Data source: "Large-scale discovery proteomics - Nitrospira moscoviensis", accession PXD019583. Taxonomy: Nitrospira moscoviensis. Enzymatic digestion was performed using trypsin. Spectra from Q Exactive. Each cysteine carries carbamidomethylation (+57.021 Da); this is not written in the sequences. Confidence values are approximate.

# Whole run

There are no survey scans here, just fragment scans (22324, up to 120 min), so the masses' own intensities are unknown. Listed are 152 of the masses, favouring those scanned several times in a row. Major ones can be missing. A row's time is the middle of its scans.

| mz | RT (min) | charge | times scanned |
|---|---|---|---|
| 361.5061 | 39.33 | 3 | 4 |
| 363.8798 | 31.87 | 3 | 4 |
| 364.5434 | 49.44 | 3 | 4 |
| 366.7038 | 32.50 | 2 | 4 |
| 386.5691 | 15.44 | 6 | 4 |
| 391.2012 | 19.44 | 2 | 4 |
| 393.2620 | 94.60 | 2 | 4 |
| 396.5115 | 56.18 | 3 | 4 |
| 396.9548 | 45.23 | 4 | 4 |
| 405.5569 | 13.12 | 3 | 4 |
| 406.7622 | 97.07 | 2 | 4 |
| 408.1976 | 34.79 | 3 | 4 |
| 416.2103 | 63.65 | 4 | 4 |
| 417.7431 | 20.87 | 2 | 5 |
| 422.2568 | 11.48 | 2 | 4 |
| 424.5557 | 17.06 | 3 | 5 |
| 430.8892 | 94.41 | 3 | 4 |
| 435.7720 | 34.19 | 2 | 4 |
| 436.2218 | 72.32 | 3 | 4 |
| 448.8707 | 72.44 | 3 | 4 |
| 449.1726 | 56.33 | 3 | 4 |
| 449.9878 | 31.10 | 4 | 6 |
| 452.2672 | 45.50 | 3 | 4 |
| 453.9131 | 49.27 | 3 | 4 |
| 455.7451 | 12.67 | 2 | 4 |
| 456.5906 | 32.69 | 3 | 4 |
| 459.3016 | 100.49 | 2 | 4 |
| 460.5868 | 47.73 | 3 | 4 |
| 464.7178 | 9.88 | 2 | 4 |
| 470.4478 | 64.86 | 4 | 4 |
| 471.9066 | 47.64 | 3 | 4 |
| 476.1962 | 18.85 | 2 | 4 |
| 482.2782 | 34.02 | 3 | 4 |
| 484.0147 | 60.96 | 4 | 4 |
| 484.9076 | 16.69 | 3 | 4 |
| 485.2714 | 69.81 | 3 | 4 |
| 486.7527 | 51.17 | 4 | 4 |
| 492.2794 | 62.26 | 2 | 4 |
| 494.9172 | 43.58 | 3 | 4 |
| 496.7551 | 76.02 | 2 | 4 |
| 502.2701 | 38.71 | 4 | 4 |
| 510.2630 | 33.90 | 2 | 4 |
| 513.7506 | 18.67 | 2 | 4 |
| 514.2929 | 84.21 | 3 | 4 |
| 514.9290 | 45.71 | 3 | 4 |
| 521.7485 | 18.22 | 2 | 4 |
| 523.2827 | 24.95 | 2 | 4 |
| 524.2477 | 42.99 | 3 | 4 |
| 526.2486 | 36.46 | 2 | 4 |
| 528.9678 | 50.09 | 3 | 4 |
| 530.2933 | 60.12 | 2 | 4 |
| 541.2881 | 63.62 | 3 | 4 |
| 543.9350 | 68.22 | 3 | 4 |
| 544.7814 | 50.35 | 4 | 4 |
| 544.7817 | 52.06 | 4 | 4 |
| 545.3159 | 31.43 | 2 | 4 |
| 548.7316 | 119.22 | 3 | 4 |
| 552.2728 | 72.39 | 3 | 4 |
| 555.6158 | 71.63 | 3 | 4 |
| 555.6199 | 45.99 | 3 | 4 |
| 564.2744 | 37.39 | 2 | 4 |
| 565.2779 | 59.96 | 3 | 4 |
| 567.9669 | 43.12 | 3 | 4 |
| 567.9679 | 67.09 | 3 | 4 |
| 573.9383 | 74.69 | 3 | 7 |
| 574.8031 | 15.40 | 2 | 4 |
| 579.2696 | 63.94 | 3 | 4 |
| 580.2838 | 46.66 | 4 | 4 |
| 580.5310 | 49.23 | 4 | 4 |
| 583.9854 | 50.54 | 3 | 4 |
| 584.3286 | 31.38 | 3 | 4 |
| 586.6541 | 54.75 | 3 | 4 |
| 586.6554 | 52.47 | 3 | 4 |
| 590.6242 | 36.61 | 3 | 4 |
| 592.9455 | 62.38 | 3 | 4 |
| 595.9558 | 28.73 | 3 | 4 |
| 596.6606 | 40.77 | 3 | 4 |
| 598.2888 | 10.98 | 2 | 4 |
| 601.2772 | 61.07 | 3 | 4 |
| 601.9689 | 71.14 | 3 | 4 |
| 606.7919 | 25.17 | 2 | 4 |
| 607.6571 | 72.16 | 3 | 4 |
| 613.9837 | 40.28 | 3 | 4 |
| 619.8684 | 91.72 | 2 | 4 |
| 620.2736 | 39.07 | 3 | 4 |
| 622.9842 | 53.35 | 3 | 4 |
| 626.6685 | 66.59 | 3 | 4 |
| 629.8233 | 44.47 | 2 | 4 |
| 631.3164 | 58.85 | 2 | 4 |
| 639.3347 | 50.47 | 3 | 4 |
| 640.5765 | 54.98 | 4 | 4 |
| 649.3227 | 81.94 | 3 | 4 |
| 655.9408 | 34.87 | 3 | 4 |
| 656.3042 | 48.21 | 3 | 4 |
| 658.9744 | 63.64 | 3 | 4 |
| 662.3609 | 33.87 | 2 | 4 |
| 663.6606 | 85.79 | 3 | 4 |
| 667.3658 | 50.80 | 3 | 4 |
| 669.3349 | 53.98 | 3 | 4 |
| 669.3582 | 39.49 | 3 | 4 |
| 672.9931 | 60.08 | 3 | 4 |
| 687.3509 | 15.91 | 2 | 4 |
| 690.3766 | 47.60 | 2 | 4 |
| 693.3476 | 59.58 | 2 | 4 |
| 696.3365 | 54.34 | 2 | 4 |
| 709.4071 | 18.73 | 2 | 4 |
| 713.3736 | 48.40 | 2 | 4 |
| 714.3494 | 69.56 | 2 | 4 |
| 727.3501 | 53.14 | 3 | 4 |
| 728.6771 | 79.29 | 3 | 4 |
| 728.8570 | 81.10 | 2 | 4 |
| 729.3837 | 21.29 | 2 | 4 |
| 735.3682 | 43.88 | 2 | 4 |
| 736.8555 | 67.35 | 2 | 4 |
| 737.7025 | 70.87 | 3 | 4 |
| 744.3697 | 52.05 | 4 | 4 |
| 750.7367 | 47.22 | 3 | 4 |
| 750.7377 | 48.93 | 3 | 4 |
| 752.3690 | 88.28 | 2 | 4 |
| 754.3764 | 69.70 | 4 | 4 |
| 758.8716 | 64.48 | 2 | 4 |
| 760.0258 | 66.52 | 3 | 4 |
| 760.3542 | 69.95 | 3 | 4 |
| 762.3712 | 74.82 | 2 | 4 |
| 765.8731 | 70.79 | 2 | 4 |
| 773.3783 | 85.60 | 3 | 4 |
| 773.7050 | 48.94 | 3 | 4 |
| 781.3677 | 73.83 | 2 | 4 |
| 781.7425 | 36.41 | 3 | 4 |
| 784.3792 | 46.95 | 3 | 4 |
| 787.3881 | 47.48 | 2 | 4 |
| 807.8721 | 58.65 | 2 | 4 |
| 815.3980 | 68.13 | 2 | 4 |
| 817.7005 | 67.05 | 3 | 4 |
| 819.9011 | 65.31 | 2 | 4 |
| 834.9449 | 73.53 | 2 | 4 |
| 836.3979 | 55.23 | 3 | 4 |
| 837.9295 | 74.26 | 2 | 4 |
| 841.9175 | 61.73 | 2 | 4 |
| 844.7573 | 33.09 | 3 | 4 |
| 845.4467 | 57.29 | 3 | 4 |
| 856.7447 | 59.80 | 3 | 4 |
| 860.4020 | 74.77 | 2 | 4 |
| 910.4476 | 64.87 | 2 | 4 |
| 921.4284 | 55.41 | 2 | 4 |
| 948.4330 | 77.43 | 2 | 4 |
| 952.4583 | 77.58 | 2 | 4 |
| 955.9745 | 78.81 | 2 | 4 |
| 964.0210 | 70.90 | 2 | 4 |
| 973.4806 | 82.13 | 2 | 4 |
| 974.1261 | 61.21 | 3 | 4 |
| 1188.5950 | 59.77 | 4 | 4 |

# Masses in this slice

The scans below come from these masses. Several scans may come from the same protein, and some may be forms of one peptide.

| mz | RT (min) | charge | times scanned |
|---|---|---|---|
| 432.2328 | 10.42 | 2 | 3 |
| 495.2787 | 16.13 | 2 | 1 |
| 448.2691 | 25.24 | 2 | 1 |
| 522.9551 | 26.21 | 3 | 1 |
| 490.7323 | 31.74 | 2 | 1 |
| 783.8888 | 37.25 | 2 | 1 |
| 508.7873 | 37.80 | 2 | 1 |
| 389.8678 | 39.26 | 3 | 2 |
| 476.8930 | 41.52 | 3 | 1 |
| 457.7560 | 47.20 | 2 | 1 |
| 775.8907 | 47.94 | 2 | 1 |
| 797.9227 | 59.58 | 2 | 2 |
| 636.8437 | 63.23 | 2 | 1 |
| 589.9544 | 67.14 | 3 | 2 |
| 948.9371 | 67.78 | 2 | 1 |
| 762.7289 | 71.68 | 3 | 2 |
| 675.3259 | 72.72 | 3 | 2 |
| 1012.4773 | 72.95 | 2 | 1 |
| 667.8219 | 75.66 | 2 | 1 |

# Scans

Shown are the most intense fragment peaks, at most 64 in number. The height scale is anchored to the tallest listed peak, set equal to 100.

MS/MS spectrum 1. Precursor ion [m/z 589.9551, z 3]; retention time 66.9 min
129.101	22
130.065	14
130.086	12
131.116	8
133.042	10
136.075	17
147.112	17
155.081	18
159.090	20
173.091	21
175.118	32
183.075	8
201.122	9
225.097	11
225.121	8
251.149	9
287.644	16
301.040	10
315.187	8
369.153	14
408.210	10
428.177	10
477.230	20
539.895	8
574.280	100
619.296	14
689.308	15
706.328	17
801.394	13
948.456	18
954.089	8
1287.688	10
Peak assignments: 147.112 y1 +K, 477.230 y4 +SNE, 574.280 y5 +P, 287.644 y5++, 689.308 y6 +D, 129.101 y1-H2O, 130.086 y1-NH3, 183.075 b2-H2O, 369.153 b3-H2O, 619.296 b5-H2O, 706.328 b6-H2O, 948.456 b8-H2O, 173.091 a2, 201.122 internal SL, 225.097 internal HS, 251.149 internal LH, 428.177 internal PSNE, 159.090 W immonium
Ranking:
  EAWLHSLELDPSNEK	very likely
Source protein: Uncharacterized protein (NITMOv2_3773, A0A0K2GH35)

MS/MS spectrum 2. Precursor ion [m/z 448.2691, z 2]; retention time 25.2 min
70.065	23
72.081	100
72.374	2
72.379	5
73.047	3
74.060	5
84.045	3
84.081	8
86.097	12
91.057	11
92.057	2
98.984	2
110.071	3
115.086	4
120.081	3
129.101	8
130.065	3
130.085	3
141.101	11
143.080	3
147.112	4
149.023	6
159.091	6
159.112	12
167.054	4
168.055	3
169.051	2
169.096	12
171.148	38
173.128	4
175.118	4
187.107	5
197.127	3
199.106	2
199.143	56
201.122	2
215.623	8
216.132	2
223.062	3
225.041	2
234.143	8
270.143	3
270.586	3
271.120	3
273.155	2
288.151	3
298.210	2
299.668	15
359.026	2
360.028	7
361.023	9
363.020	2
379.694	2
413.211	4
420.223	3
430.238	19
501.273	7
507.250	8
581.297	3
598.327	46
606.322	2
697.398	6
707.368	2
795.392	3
Peak assignments: 175.118 y1 +R, 430.238 y4 +PTG, 215.623 y4++, 501.273 y5 +A, 598.327 y6 +P, 299.668 y6++, 697.398 y7 +V, 199.143 b2 +VV, 298.210 b3 +V, 413.211 y4-NH3, 581.297 y6-NH3, 171.148 a2, 141.101 internal PA-CO, 169.096 internal PA, 197.127 internal VP, 199.106 internal PT, 270.143 internal APT, 70.065 P immonium, 72.081 V immonium, 74.060 T immonium
Ranking:
  VVVPAPTGR	near certain
Source protein: Uncharacterized protein (NITMOv2_3986, A0A0K2GHD6)
Likely co-fragmented peptide: VSTVSWSK, 2+, precursor 447.24. Ions: 147.112 y1, 187.107 b2, 234.143 y2, 288.151 b3, 420.223 y3, 507.250 y4, 606.322 y5, 707.368 y6

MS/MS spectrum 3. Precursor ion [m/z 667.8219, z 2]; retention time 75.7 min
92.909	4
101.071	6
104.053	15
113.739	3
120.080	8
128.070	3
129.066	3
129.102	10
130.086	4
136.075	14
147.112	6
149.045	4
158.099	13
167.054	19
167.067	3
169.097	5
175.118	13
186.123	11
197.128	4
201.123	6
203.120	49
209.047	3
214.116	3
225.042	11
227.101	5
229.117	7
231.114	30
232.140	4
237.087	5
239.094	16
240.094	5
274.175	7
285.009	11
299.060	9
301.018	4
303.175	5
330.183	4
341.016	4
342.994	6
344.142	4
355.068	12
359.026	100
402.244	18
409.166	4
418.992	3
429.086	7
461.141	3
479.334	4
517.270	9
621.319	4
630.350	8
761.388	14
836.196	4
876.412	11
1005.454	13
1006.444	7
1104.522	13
Peak assignments: 175.118 y1 +R, 232.140 y2 +G, 303.175 y3 +A, 402.244 y4 +V, 517.270 y5 +D, 630.350 y6 +L, 761.388 y7 +M, 876.412 y8 +D, 1005.454 y9 +E, 1104.522 y10 +V, 231.114 b2 +MV, 330.183 b3 +V, 203.120 a2, 344.142 internal VED, 104.053 M immonium
Ranking:
  MVVEDMLDVAGR	near certain
Source protein: UDP-N-acetylmuramoylalanine--D-glutamate ligase (murD, A0A0K2G7V7)

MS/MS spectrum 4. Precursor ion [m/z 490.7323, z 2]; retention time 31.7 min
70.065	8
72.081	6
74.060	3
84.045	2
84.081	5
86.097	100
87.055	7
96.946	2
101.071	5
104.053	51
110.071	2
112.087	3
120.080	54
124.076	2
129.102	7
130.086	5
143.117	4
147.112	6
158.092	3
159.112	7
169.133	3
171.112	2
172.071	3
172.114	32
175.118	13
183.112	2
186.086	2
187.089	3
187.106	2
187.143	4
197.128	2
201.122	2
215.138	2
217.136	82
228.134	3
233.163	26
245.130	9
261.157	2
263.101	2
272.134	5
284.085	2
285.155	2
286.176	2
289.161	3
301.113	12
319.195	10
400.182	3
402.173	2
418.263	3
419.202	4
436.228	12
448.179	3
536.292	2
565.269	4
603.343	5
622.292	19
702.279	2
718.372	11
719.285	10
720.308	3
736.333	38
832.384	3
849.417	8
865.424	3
Peak assignments: 175.118 y1 +R, 289.161 y2 +N, 436.228 y3 +F, 565.269 y4 +E, 622.292 y5 +G, 736.333 y6 +N, 849.417 y7 +L, 245.130 b2 +ML, 158.092 y1-NH3, 272.134 y2-NH3, 419.202 y3-NH3, 832.384 y7-NH3, 217.136 a2, 172.071 internal NG, 228.134 internal LN, 285.155 internal LNG, 301.113 internal NGE, 448.179 internal NGEF, 84.045 E-H2O immonium, 86.097 L/I immonium, 87.055 N immonium, 104.053 M immonium, 112.087 R-NH3 immonium, 120.080 F immonium
Ranking:
  MLNGEFNR	near certain
Source protein: S-transferase (yqjG, A0A0K2GH94)
Likely co-fragmented peptide: LFDGQVTAK, 2+, precursor 489.76. Ions: 147.112 y1, 261.157 b2, 319.195 y3, 418.263 y4, 603.343 y6, 718.372 y7

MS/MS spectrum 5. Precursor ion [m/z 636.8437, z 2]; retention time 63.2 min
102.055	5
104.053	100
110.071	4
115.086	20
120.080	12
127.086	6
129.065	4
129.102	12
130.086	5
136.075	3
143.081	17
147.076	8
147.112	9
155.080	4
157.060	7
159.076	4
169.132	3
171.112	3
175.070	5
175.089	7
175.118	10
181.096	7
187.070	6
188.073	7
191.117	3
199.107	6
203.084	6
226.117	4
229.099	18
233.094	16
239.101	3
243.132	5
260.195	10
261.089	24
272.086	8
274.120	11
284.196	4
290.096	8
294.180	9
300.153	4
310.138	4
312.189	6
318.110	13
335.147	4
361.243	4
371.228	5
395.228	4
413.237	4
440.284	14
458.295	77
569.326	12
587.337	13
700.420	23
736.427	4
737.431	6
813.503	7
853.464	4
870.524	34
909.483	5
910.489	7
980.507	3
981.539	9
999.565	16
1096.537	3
Peak assignments: 147.112 y1 +K, 260.195 y2 +L, 361.243 y3 +T, 458.295 y4 +P, 587.337 y5 +E, 700.420 y6 +L, 813.503 y7 +L, 870.524 y8 +G, 999.565 y9 +E, 143.081 b2 +AA, 274.120 b3 +M, 129.102 y1-H2O, 130.086 y1-NH3, 440.284 y4-H2O, 569.326 y5-H2O, 115.086 a2, 159.076 internal EG-CO, 171.112 internal GL, 175.089 internal AM-CO, 181.096 internal PT-H2O, 187.070 internal EG, 199.107 internal PT, 203.084 internal AM, 233.094 internal ME-CO, 243.132 internal LE, 261.089 internal ME, 284.196 internal GLL, 294.180 internal PTL-H2O, 300.153 internal EGL, 312.189 internal PTL, 318.110 internal MEG, 413.237 internal EGLL, 102.055 E immonium, 104.053 M immonium
Ranking:
  AAMEGLLEPTLK	near certain
Source protein: Translation initiation factor IF-2 (infB, A0A0K2GJQ7)

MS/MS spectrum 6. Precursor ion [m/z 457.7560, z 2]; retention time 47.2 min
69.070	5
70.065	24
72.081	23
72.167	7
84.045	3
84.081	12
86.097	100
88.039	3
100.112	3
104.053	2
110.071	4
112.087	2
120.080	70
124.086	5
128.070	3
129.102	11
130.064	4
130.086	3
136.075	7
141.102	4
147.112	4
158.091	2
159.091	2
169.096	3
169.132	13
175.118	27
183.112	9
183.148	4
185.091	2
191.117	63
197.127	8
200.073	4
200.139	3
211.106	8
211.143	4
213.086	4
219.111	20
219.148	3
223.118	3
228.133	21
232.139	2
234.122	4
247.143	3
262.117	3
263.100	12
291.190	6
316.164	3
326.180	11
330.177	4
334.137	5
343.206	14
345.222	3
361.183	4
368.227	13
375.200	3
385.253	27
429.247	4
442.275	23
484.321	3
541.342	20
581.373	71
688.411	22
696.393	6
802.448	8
Peak assignments: 175.118 y1 +R, 385.253 y3 +PL, 484.321 y4 +V, 581.373 y5 +P, 291.190 y5++, 696.393 y6 +D, 219.111 b2 +AF, 334.137 b3 +D, 158.091 y1-NH3, 368.227 y3-NH3, 191.117 a2, 169.132 internal PV-CO, 183.148 internal PL-CO, 185.091 internal DP-CO, 197.127 internal PV, 211.143 internal PL, 213.086 internal DP, 263.100 internal FD, 70.065 P immonium, 72.081 V immonium, 86.097 L/I immonium, 88.039 D immonium, 112.087 R-NH3 immonium, 120.080 F immonium
Ranking:
  AFDPVPLR	near certain
Source protein: Uncharacterized protein (NITMOv2_0397, A0A0K2G799)
Likely co-fragmented peptide: INFVVPAR, 2+, precursor 458.27. Ions: 228.133 b2, 343.206 y3, 375.200 b3, 442.275 y4, 541.342 y5, 688.411 y6, 802.448 y7

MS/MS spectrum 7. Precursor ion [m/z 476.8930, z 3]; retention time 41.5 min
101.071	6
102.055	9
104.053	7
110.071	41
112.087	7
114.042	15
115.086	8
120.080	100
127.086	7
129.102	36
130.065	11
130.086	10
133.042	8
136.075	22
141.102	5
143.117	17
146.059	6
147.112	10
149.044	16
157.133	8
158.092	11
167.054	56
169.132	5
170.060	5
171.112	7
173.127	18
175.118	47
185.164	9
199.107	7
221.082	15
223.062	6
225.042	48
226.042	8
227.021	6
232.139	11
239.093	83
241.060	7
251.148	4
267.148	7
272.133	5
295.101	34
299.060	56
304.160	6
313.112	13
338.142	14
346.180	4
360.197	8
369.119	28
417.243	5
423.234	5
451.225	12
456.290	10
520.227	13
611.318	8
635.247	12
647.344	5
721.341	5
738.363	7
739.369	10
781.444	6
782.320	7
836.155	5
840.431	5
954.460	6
Peak assignments: 175.118 y1 +R, 360.197 y3 +AN, 520.227 y4 +C, 635.247 y5 +D, 782.320 y6 +F, 338.142 b3 +AEH, 451.225 b4 +L, 647.344 b6 +PV, 158.092 y1-NH3, 272.133 y2-NH3, 423.234 a4, 102.055 E immonium, 110.071 H immonium, 112.087 R-NH3 immonium, 120.080 F immonium, 133.042 C(cam) immonium
Ranking:
  AEHLPVFDCANR	near certain
Source protein: Vitamin B12-dependent ribonucleotide reductase (nrdJ, A0A0K2GCN6)

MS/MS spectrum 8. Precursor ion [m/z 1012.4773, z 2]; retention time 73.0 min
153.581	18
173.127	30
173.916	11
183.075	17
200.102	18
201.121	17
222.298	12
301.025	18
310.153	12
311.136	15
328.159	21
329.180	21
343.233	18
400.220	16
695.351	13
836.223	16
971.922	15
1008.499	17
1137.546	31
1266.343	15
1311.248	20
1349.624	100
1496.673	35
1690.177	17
Peak assignments: 1008.499 y9, 1137.546 y10 +E, 1349.624 y12 +PD, 1496.673 y13 +F, 201.121 b2 +TV, 329.180 b3 +Q, 400.220 b4 +A, 173.127 a2, 200.102 internal QA, 328.159 internal QAQ
Ranking:
  TVQAQFPDEQSTAGEFLR	very likely
Source protein: S-transferase (yqjG, A0A0K2GH94)

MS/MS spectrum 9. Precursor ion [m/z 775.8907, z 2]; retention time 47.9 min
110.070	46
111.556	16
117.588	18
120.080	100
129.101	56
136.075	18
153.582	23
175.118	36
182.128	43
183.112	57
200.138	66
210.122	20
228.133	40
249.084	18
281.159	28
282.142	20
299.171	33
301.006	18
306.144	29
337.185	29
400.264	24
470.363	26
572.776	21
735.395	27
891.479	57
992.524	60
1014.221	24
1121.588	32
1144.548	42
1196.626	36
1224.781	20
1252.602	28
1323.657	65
Peak assignments: 175.118 y1 +R, 735.395 y7, 891.479 y9 +GV, 992.524 y10 +T, 1121.588 y11 +E, 1252.602 y12 +M, 1323.657 y13 +A, 228.133 b2 +QV, 299.171 b3 +A, 210.122 b2-H2O, 281.159 b3-H2O, 282.142 b3-NH3, 1144.548 b12-H2O, 200.138 a2
Ranking:
  QVAMETGVSASTLTR	near certain
Source protein: XRE family transcriptional regulator (NITMOv2_4844, A0A0K2GKR1)

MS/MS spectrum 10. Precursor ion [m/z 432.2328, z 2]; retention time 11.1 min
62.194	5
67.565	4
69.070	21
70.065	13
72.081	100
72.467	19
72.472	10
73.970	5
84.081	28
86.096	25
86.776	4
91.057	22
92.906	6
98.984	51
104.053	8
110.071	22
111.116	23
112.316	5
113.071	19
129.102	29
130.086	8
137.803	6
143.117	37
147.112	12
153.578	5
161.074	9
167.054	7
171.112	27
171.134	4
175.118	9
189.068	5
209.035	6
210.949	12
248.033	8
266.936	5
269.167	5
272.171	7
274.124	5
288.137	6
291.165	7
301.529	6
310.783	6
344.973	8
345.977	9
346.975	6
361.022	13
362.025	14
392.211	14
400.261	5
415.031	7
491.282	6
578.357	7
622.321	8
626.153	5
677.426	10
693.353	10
Peak assignments: 147.112 y1 +K, 291.165 y3 +GS, 392.211 y4 +T, 491.282 y5 +V, 622.321 y6 +M, 693.353 y7 +A, 171.112 b2 +VA, 129.102 y1-H2O, 130.086 y1-NH3, 143.117 a2, 72.081 V immonium, 84.081 K-NH3 immonium, 104.053 M immonium
Ranking:
  VAAMVTGSK	near certain
Source protein: Vitamin B12-dependent ribonucleotide reductase (nrdJ, A0A0K2GCN6)

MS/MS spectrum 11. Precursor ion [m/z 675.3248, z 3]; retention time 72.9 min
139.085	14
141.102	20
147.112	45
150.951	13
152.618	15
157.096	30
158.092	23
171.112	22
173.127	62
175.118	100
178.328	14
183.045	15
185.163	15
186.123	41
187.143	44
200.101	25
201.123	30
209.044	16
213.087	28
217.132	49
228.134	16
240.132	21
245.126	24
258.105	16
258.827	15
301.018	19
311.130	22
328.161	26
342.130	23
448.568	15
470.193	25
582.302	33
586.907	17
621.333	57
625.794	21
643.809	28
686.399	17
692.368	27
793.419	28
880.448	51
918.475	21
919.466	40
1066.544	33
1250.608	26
Peak assignments: 175.118 y1 +R, 621.333 y5, 692.368 y6 +A, 793.419 y7 +T, 880.448 y8 +S, 201.123 b2 +TV, 158.092 y1-NH3, 173.127 a2, 258.105 internal AGE, 328.161 internal QAQ, 342.130 internal PDE
Ranking:
  TVQAQFPDEQSTAGEFLR	very likely
Source protein: S-transferase (yqjG, A0A0K2GH94)

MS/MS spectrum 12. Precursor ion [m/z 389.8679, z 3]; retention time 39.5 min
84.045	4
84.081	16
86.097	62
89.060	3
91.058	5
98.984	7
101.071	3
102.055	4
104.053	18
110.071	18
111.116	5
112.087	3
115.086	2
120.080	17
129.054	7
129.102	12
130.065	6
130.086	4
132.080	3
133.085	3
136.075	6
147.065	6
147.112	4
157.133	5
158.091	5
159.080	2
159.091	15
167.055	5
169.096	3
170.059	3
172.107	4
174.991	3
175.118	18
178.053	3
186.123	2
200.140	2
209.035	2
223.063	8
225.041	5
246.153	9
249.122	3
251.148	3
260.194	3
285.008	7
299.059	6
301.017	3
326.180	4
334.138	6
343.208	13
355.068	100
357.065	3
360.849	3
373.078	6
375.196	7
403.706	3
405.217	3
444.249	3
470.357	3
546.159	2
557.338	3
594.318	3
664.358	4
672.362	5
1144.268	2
Peak assignments: 175.118 y1 +R, 246.153 y2 +A, 343.208 y3 +P, 172.107 y3++, 444.249 y4 +T, 557.338 y5 +L, 672.362 y6 +D, 405.217 y7++ +H, 158.091 y1-NH3, 326.180 y3-NH3, 86.097 L/I immonium, 104.053 M immonium, 110.071 H immonium, 112.087 R-NH3 immonium
Ranking:
  MNLHDLTPAR	near certain
Source protein: Large ribosomal subunit protein uL15 (rplO, A0A0K2G9M5)

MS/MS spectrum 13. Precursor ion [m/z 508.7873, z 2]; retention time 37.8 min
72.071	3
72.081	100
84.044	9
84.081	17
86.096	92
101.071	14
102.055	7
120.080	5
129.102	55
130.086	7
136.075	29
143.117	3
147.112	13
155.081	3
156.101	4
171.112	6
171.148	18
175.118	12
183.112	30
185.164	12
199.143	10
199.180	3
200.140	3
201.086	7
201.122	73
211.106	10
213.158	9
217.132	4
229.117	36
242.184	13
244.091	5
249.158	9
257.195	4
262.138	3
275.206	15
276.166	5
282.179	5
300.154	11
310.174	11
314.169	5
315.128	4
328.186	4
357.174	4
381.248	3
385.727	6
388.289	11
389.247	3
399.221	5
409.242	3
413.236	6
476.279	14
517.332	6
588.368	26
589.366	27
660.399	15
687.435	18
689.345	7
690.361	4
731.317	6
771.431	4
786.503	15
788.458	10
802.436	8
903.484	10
Peak assignments: 175.118 y1 +R, 276.166 y2 +T, 389.247 y3 +L, 476.279 y4 +S, 589.366 y5 +L, 660.399 y6 +A, 788.458 y7 +Q, 903.484 y8 +D, 229.117 b2 +ID, 357.174 b3 +Q, 771.431 y7-NH3, 385.727 y7-H2O++, 211.106 b2-H2O, 201.122 a2, 315.128 internal DQA, 84.044 Q-NH3 immonium, 86.096 L/I immonium, 101.071 Q immonium
Ranking:
  IDQALSLTR	near certain
Source protein: Uncharacterized protein (NITMOv2_3773, A0A0K2GH35)

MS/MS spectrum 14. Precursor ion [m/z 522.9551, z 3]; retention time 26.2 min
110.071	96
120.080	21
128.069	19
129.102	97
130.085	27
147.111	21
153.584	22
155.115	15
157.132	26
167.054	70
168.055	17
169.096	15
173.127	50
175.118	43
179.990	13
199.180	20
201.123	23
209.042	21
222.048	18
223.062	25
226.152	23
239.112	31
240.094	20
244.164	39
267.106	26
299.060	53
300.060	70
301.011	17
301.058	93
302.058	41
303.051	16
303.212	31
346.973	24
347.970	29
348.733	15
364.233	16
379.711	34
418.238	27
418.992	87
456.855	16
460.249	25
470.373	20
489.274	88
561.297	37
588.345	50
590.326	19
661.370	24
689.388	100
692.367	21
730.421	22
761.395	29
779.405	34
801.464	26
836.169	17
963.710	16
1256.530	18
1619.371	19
Peak assignments: 147.111 y1 +K, 303.212 y2 +R, 418.238 y3 +D, 489.274 y4 +A, 588.345 y5 +V, 689.388 y6 +T, 364.233 b3 +LLH, 692.367 b7, 779.405 b8 +S, 129.102 y1-H2O, 130.085 y1-NH3, 761.395 b8-H2O, 199.180 a2, 110.071 H immonium
Ranking:
  LLHEAGASVTVADRK	near certain
Source protein: UDP-N-acetylmuramoylalanine--D-glutamate ligase (murD, A0A0K2G7V7)

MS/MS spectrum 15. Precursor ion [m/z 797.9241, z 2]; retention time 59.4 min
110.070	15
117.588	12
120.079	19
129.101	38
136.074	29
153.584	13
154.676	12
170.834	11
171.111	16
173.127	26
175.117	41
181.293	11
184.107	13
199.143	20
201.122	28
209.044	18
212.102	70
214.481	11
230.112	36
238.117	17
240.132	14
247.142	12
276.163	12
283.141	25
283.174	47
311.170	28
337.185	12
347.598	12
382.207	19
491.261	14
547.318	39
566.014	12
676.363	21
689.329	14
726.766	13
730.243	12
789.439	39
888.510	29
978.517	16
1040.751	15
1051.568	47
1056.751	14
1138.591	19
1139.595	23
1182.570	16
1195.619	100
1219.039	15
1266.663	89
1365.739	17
Peak assignments: 175.117 y1 +R, 276.163 y2 +T, 547.318 y5 +GTI, 676.363 y6 +E, 789.439 y7 +L, 888.510 y8 +V, 1051.568 y9 +Y, 1138.591 y10 +S, 1195.619 y11 +G, 1266.663 y12 +A, 1365.739 y13 +V, 230.112 b3 +AGT, 212.102 b3-H2O, 311.170 b4-H2O, 382.207 b5-H2O, 689.329 b8-H2O, 171.111 internal VA, 173.127 internal TV-CO, 201.122 internal TV, 136.074 Y immonium, 1139.595 y10 13C
Ranking:
  AGTVAGSYVLEGTITR	near certain
Source protein: Translation initiation factor IF-2 (infB, A0A0K2GJQ7)

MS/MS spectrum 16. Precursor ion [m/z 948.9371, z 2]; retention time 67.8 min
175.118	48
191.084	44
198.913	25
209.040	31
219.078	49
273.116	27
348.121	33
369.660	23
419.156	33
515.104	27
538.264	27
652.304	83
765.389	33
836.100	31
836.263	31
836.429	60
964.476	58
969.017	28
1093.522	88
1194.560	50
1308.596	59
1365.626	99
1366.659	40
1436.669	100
Peak assignments: 175.118 y1 +R, 538.264 y4 +SFE, 652.304 y5 +N, 765.389 y6 +L, 836.429 y7 +A, 964.476 y8 +Q, 1093.522 y9 +E, 1194.560 y10 +T, 1308.596 y11 +N, 1365.626 y12 +G, 1436.669 y13 +A, 191.084 internal SM-CO, 219.078 internal SM, 273.116 internal GNT, 348.121 internal SME, 419.156 internal SMEA
Ranking:
  ISMEAGNTEQALNSFER	near certain
Source protein: Uncharacterized protein (NITMOv2_3773, A0A0K2GH35)

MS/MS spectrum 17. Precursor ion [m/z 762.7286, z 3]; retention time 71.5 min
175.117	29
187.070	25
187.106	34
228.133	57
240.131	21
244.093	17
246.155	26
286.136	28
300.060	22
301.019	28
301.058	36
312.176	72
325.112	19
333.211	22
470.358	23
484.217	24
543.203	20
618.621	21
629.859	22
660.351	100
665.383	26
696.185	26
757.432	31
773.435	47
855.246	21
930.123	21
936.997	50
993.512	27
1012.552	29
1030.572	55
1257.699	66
Peak assignments: 333.211 y3 +SVK, 660.351 y6 +PTE, 773.435 y7 +L, 1030.572 y9 +EK, 1257.699 y12 +GAV, 936.997 y19++, 187.070 b2 +AD, 286.136 b3 +V, 1012.552 y9-H2O, 187.106 internal SV, 228.133 internal VQ
Ranking:
  ADVQGSSEALAGAVEKLPTESVK	very likely
Source protein: Translation initiation factor IF-2 (infB, A0A0K2GJQ7)

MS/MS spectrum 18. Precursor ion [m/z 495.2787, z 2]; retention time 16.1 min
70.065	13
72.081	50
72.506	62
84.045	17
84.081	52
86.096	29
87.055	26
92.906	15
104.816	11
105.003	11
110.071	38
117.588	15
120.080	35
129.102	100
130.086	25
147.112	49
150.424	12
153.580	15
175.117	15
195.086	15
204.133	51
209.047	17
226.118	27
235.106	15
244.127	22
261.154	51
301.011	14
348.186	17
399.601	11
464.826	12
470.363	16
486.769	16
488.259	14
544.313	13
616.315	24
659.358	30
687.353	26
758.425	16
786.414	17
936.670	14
Peak assignments: 147.112 y1 +K, 204.133 y2 +G, 488.259 b4, 616.315 b5 +Q, 687.353 b6 +A, 786.414 b7 +V, 129.102 y1-H2O, 130.086 y1-NH3, 659.358 a6, 758.425 a7, 486.769 p-NH3++, 72.081 V immonium, 84.045 Q-NH3 immonium, 84.081 K-NH3 immonium, 86.096 L/I immonium
Ranking:
  RLSMQAVGK	near certain
Source protein: DNA2/NAM7 helicase helicase domain-containing protein (NITMOv2_0128, A0A0K2G6J9)

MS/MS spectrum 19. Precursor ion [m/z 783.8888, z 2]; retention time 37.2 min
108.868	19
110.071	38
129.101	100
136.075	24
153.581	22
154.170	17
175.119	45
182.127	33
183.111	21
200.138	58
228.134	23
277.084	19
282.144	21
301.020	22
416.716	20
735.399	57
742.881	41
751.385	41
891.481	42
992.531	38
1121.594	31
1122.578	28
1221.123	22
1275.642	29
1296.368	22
Relative to scan 9, this peptide measures about 16.00 Da heavier. Shared peaks include scan 9's b2, y1, y7, y9, y10 and y11.
Peak assignments: 175.119 y1 +R, 735.399 y7, 891.481 y9 +GV, 992.531 y10 +T, 1121.594 y11 +E, 228.134 b2 +QV, 282.144 b3-NH3, 200.138 a2
Ranking:
  QVAM(ox)ETGVSASTLTR	very likely
Source protein: XRE family transcriptional regulator (NITMOv2_4844, A0A0K2GKR1)

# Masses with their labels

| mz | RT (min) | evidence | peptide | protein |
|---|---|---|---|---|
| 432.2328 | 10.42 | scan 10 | VAAMVTGSK | nrdJ |
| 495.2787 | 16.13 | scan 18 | RLSMQAVGK | DNA2/NAM7 helicase helicase domain-containing protein (A0A0K2G6J9) |
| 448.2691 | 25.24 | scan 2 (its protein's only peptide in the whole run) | VVVPAPTGR | Uncharacterized protein (A0A0K2GHD6) (rests on one peptide) |
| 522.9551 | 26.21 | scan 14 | LLHEAGASVTVADRK | murD |
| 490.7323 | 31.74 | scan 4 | MLNGEFNR | yqjG |
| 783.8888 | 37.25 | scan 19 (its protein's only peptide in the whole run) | QVAM(ox)ETGVSASTLTR | XRE family transcriptional regulator (A0A0K2GKR1) (rests on one peptide) |
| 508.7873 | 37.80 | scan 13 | IDQALSLTR | Uncharacterized protein (A0A0K2GH35) |
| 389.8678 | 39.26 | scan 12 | MNLHDLTPAR | rplO |
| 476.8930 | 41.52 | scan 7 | AEHLPVFDCANR | nrdJ |
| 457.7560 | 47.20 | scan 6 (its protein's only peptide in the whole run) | AFDPVPLR | Uncharacterized protein (A0A0K2G799) (rests on one peptide) |
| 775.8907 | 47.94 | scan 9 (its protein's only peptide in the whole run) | QVAMETGVSASTLTR | XRE family transcriptional regulator (A0A0K2GKR1) (rests on one peptide) |
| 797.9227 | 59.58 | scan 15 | AGTVAGSYVLEGTITR | infB |
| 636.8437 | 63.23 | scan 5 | AAMEGLLEPTLK | infB |
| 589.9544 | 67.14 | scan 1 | EAWLHSLELDPSNEK | Uncharacterized protein (A0A0K2GH35) |
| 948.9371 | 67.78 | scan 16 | ISMEAGNTEQALNSFER | Uncharacterized protein (A0A0K2GH35) |
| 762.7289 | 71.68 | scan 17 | ADVQGSSEALAGAVEKLPTESVK | infB |
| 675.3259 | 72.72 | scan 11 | TVQAQFPDEQSTAGEFLR | yqjG |
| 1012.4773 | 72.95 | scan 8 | TVQAQFPDEQSTAGEFLR | yqjG |
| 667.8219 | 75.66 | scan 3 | MVVEDMLDVAGR | murD |

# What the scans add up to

- Scans 1, 13 and 16: 3 peptides of Uncharacterized protein (NITMOv2_3773, A0A0K2GH35). These scans cover residues 187-203, 468-476 and 541-555 of its 592 residues.
- Scans 3 and 14: 2 peptides of UDP-N-acetylmuramoylalanine--D-glutamate ligase (murD, A0A0K2G7V7). These scans cover residues 1-12 and 29-43 of its 468 residues.
- Scans 4, 8 and 11: 2 peptides of S-transferase (yqjG, A0A0K2GH94). These scans cover residues 2-19 and 142-149 of its 314 residues.
- Scans 5, 15 and 17: 3 peptides of Translation initiation factor IF-2 (infB, A0A0K2GJQ7). These scans cover residues 643-665, 728-739 and 757-772 of its 838 residues.
- Scans 7 and 10: 2 peptides of Vitamin B12-dependent ribonucleotide reductase (nrdJ, A0A0K2GCN6). These scans cover residues 288-296 and 825-836 of its 1176 residues.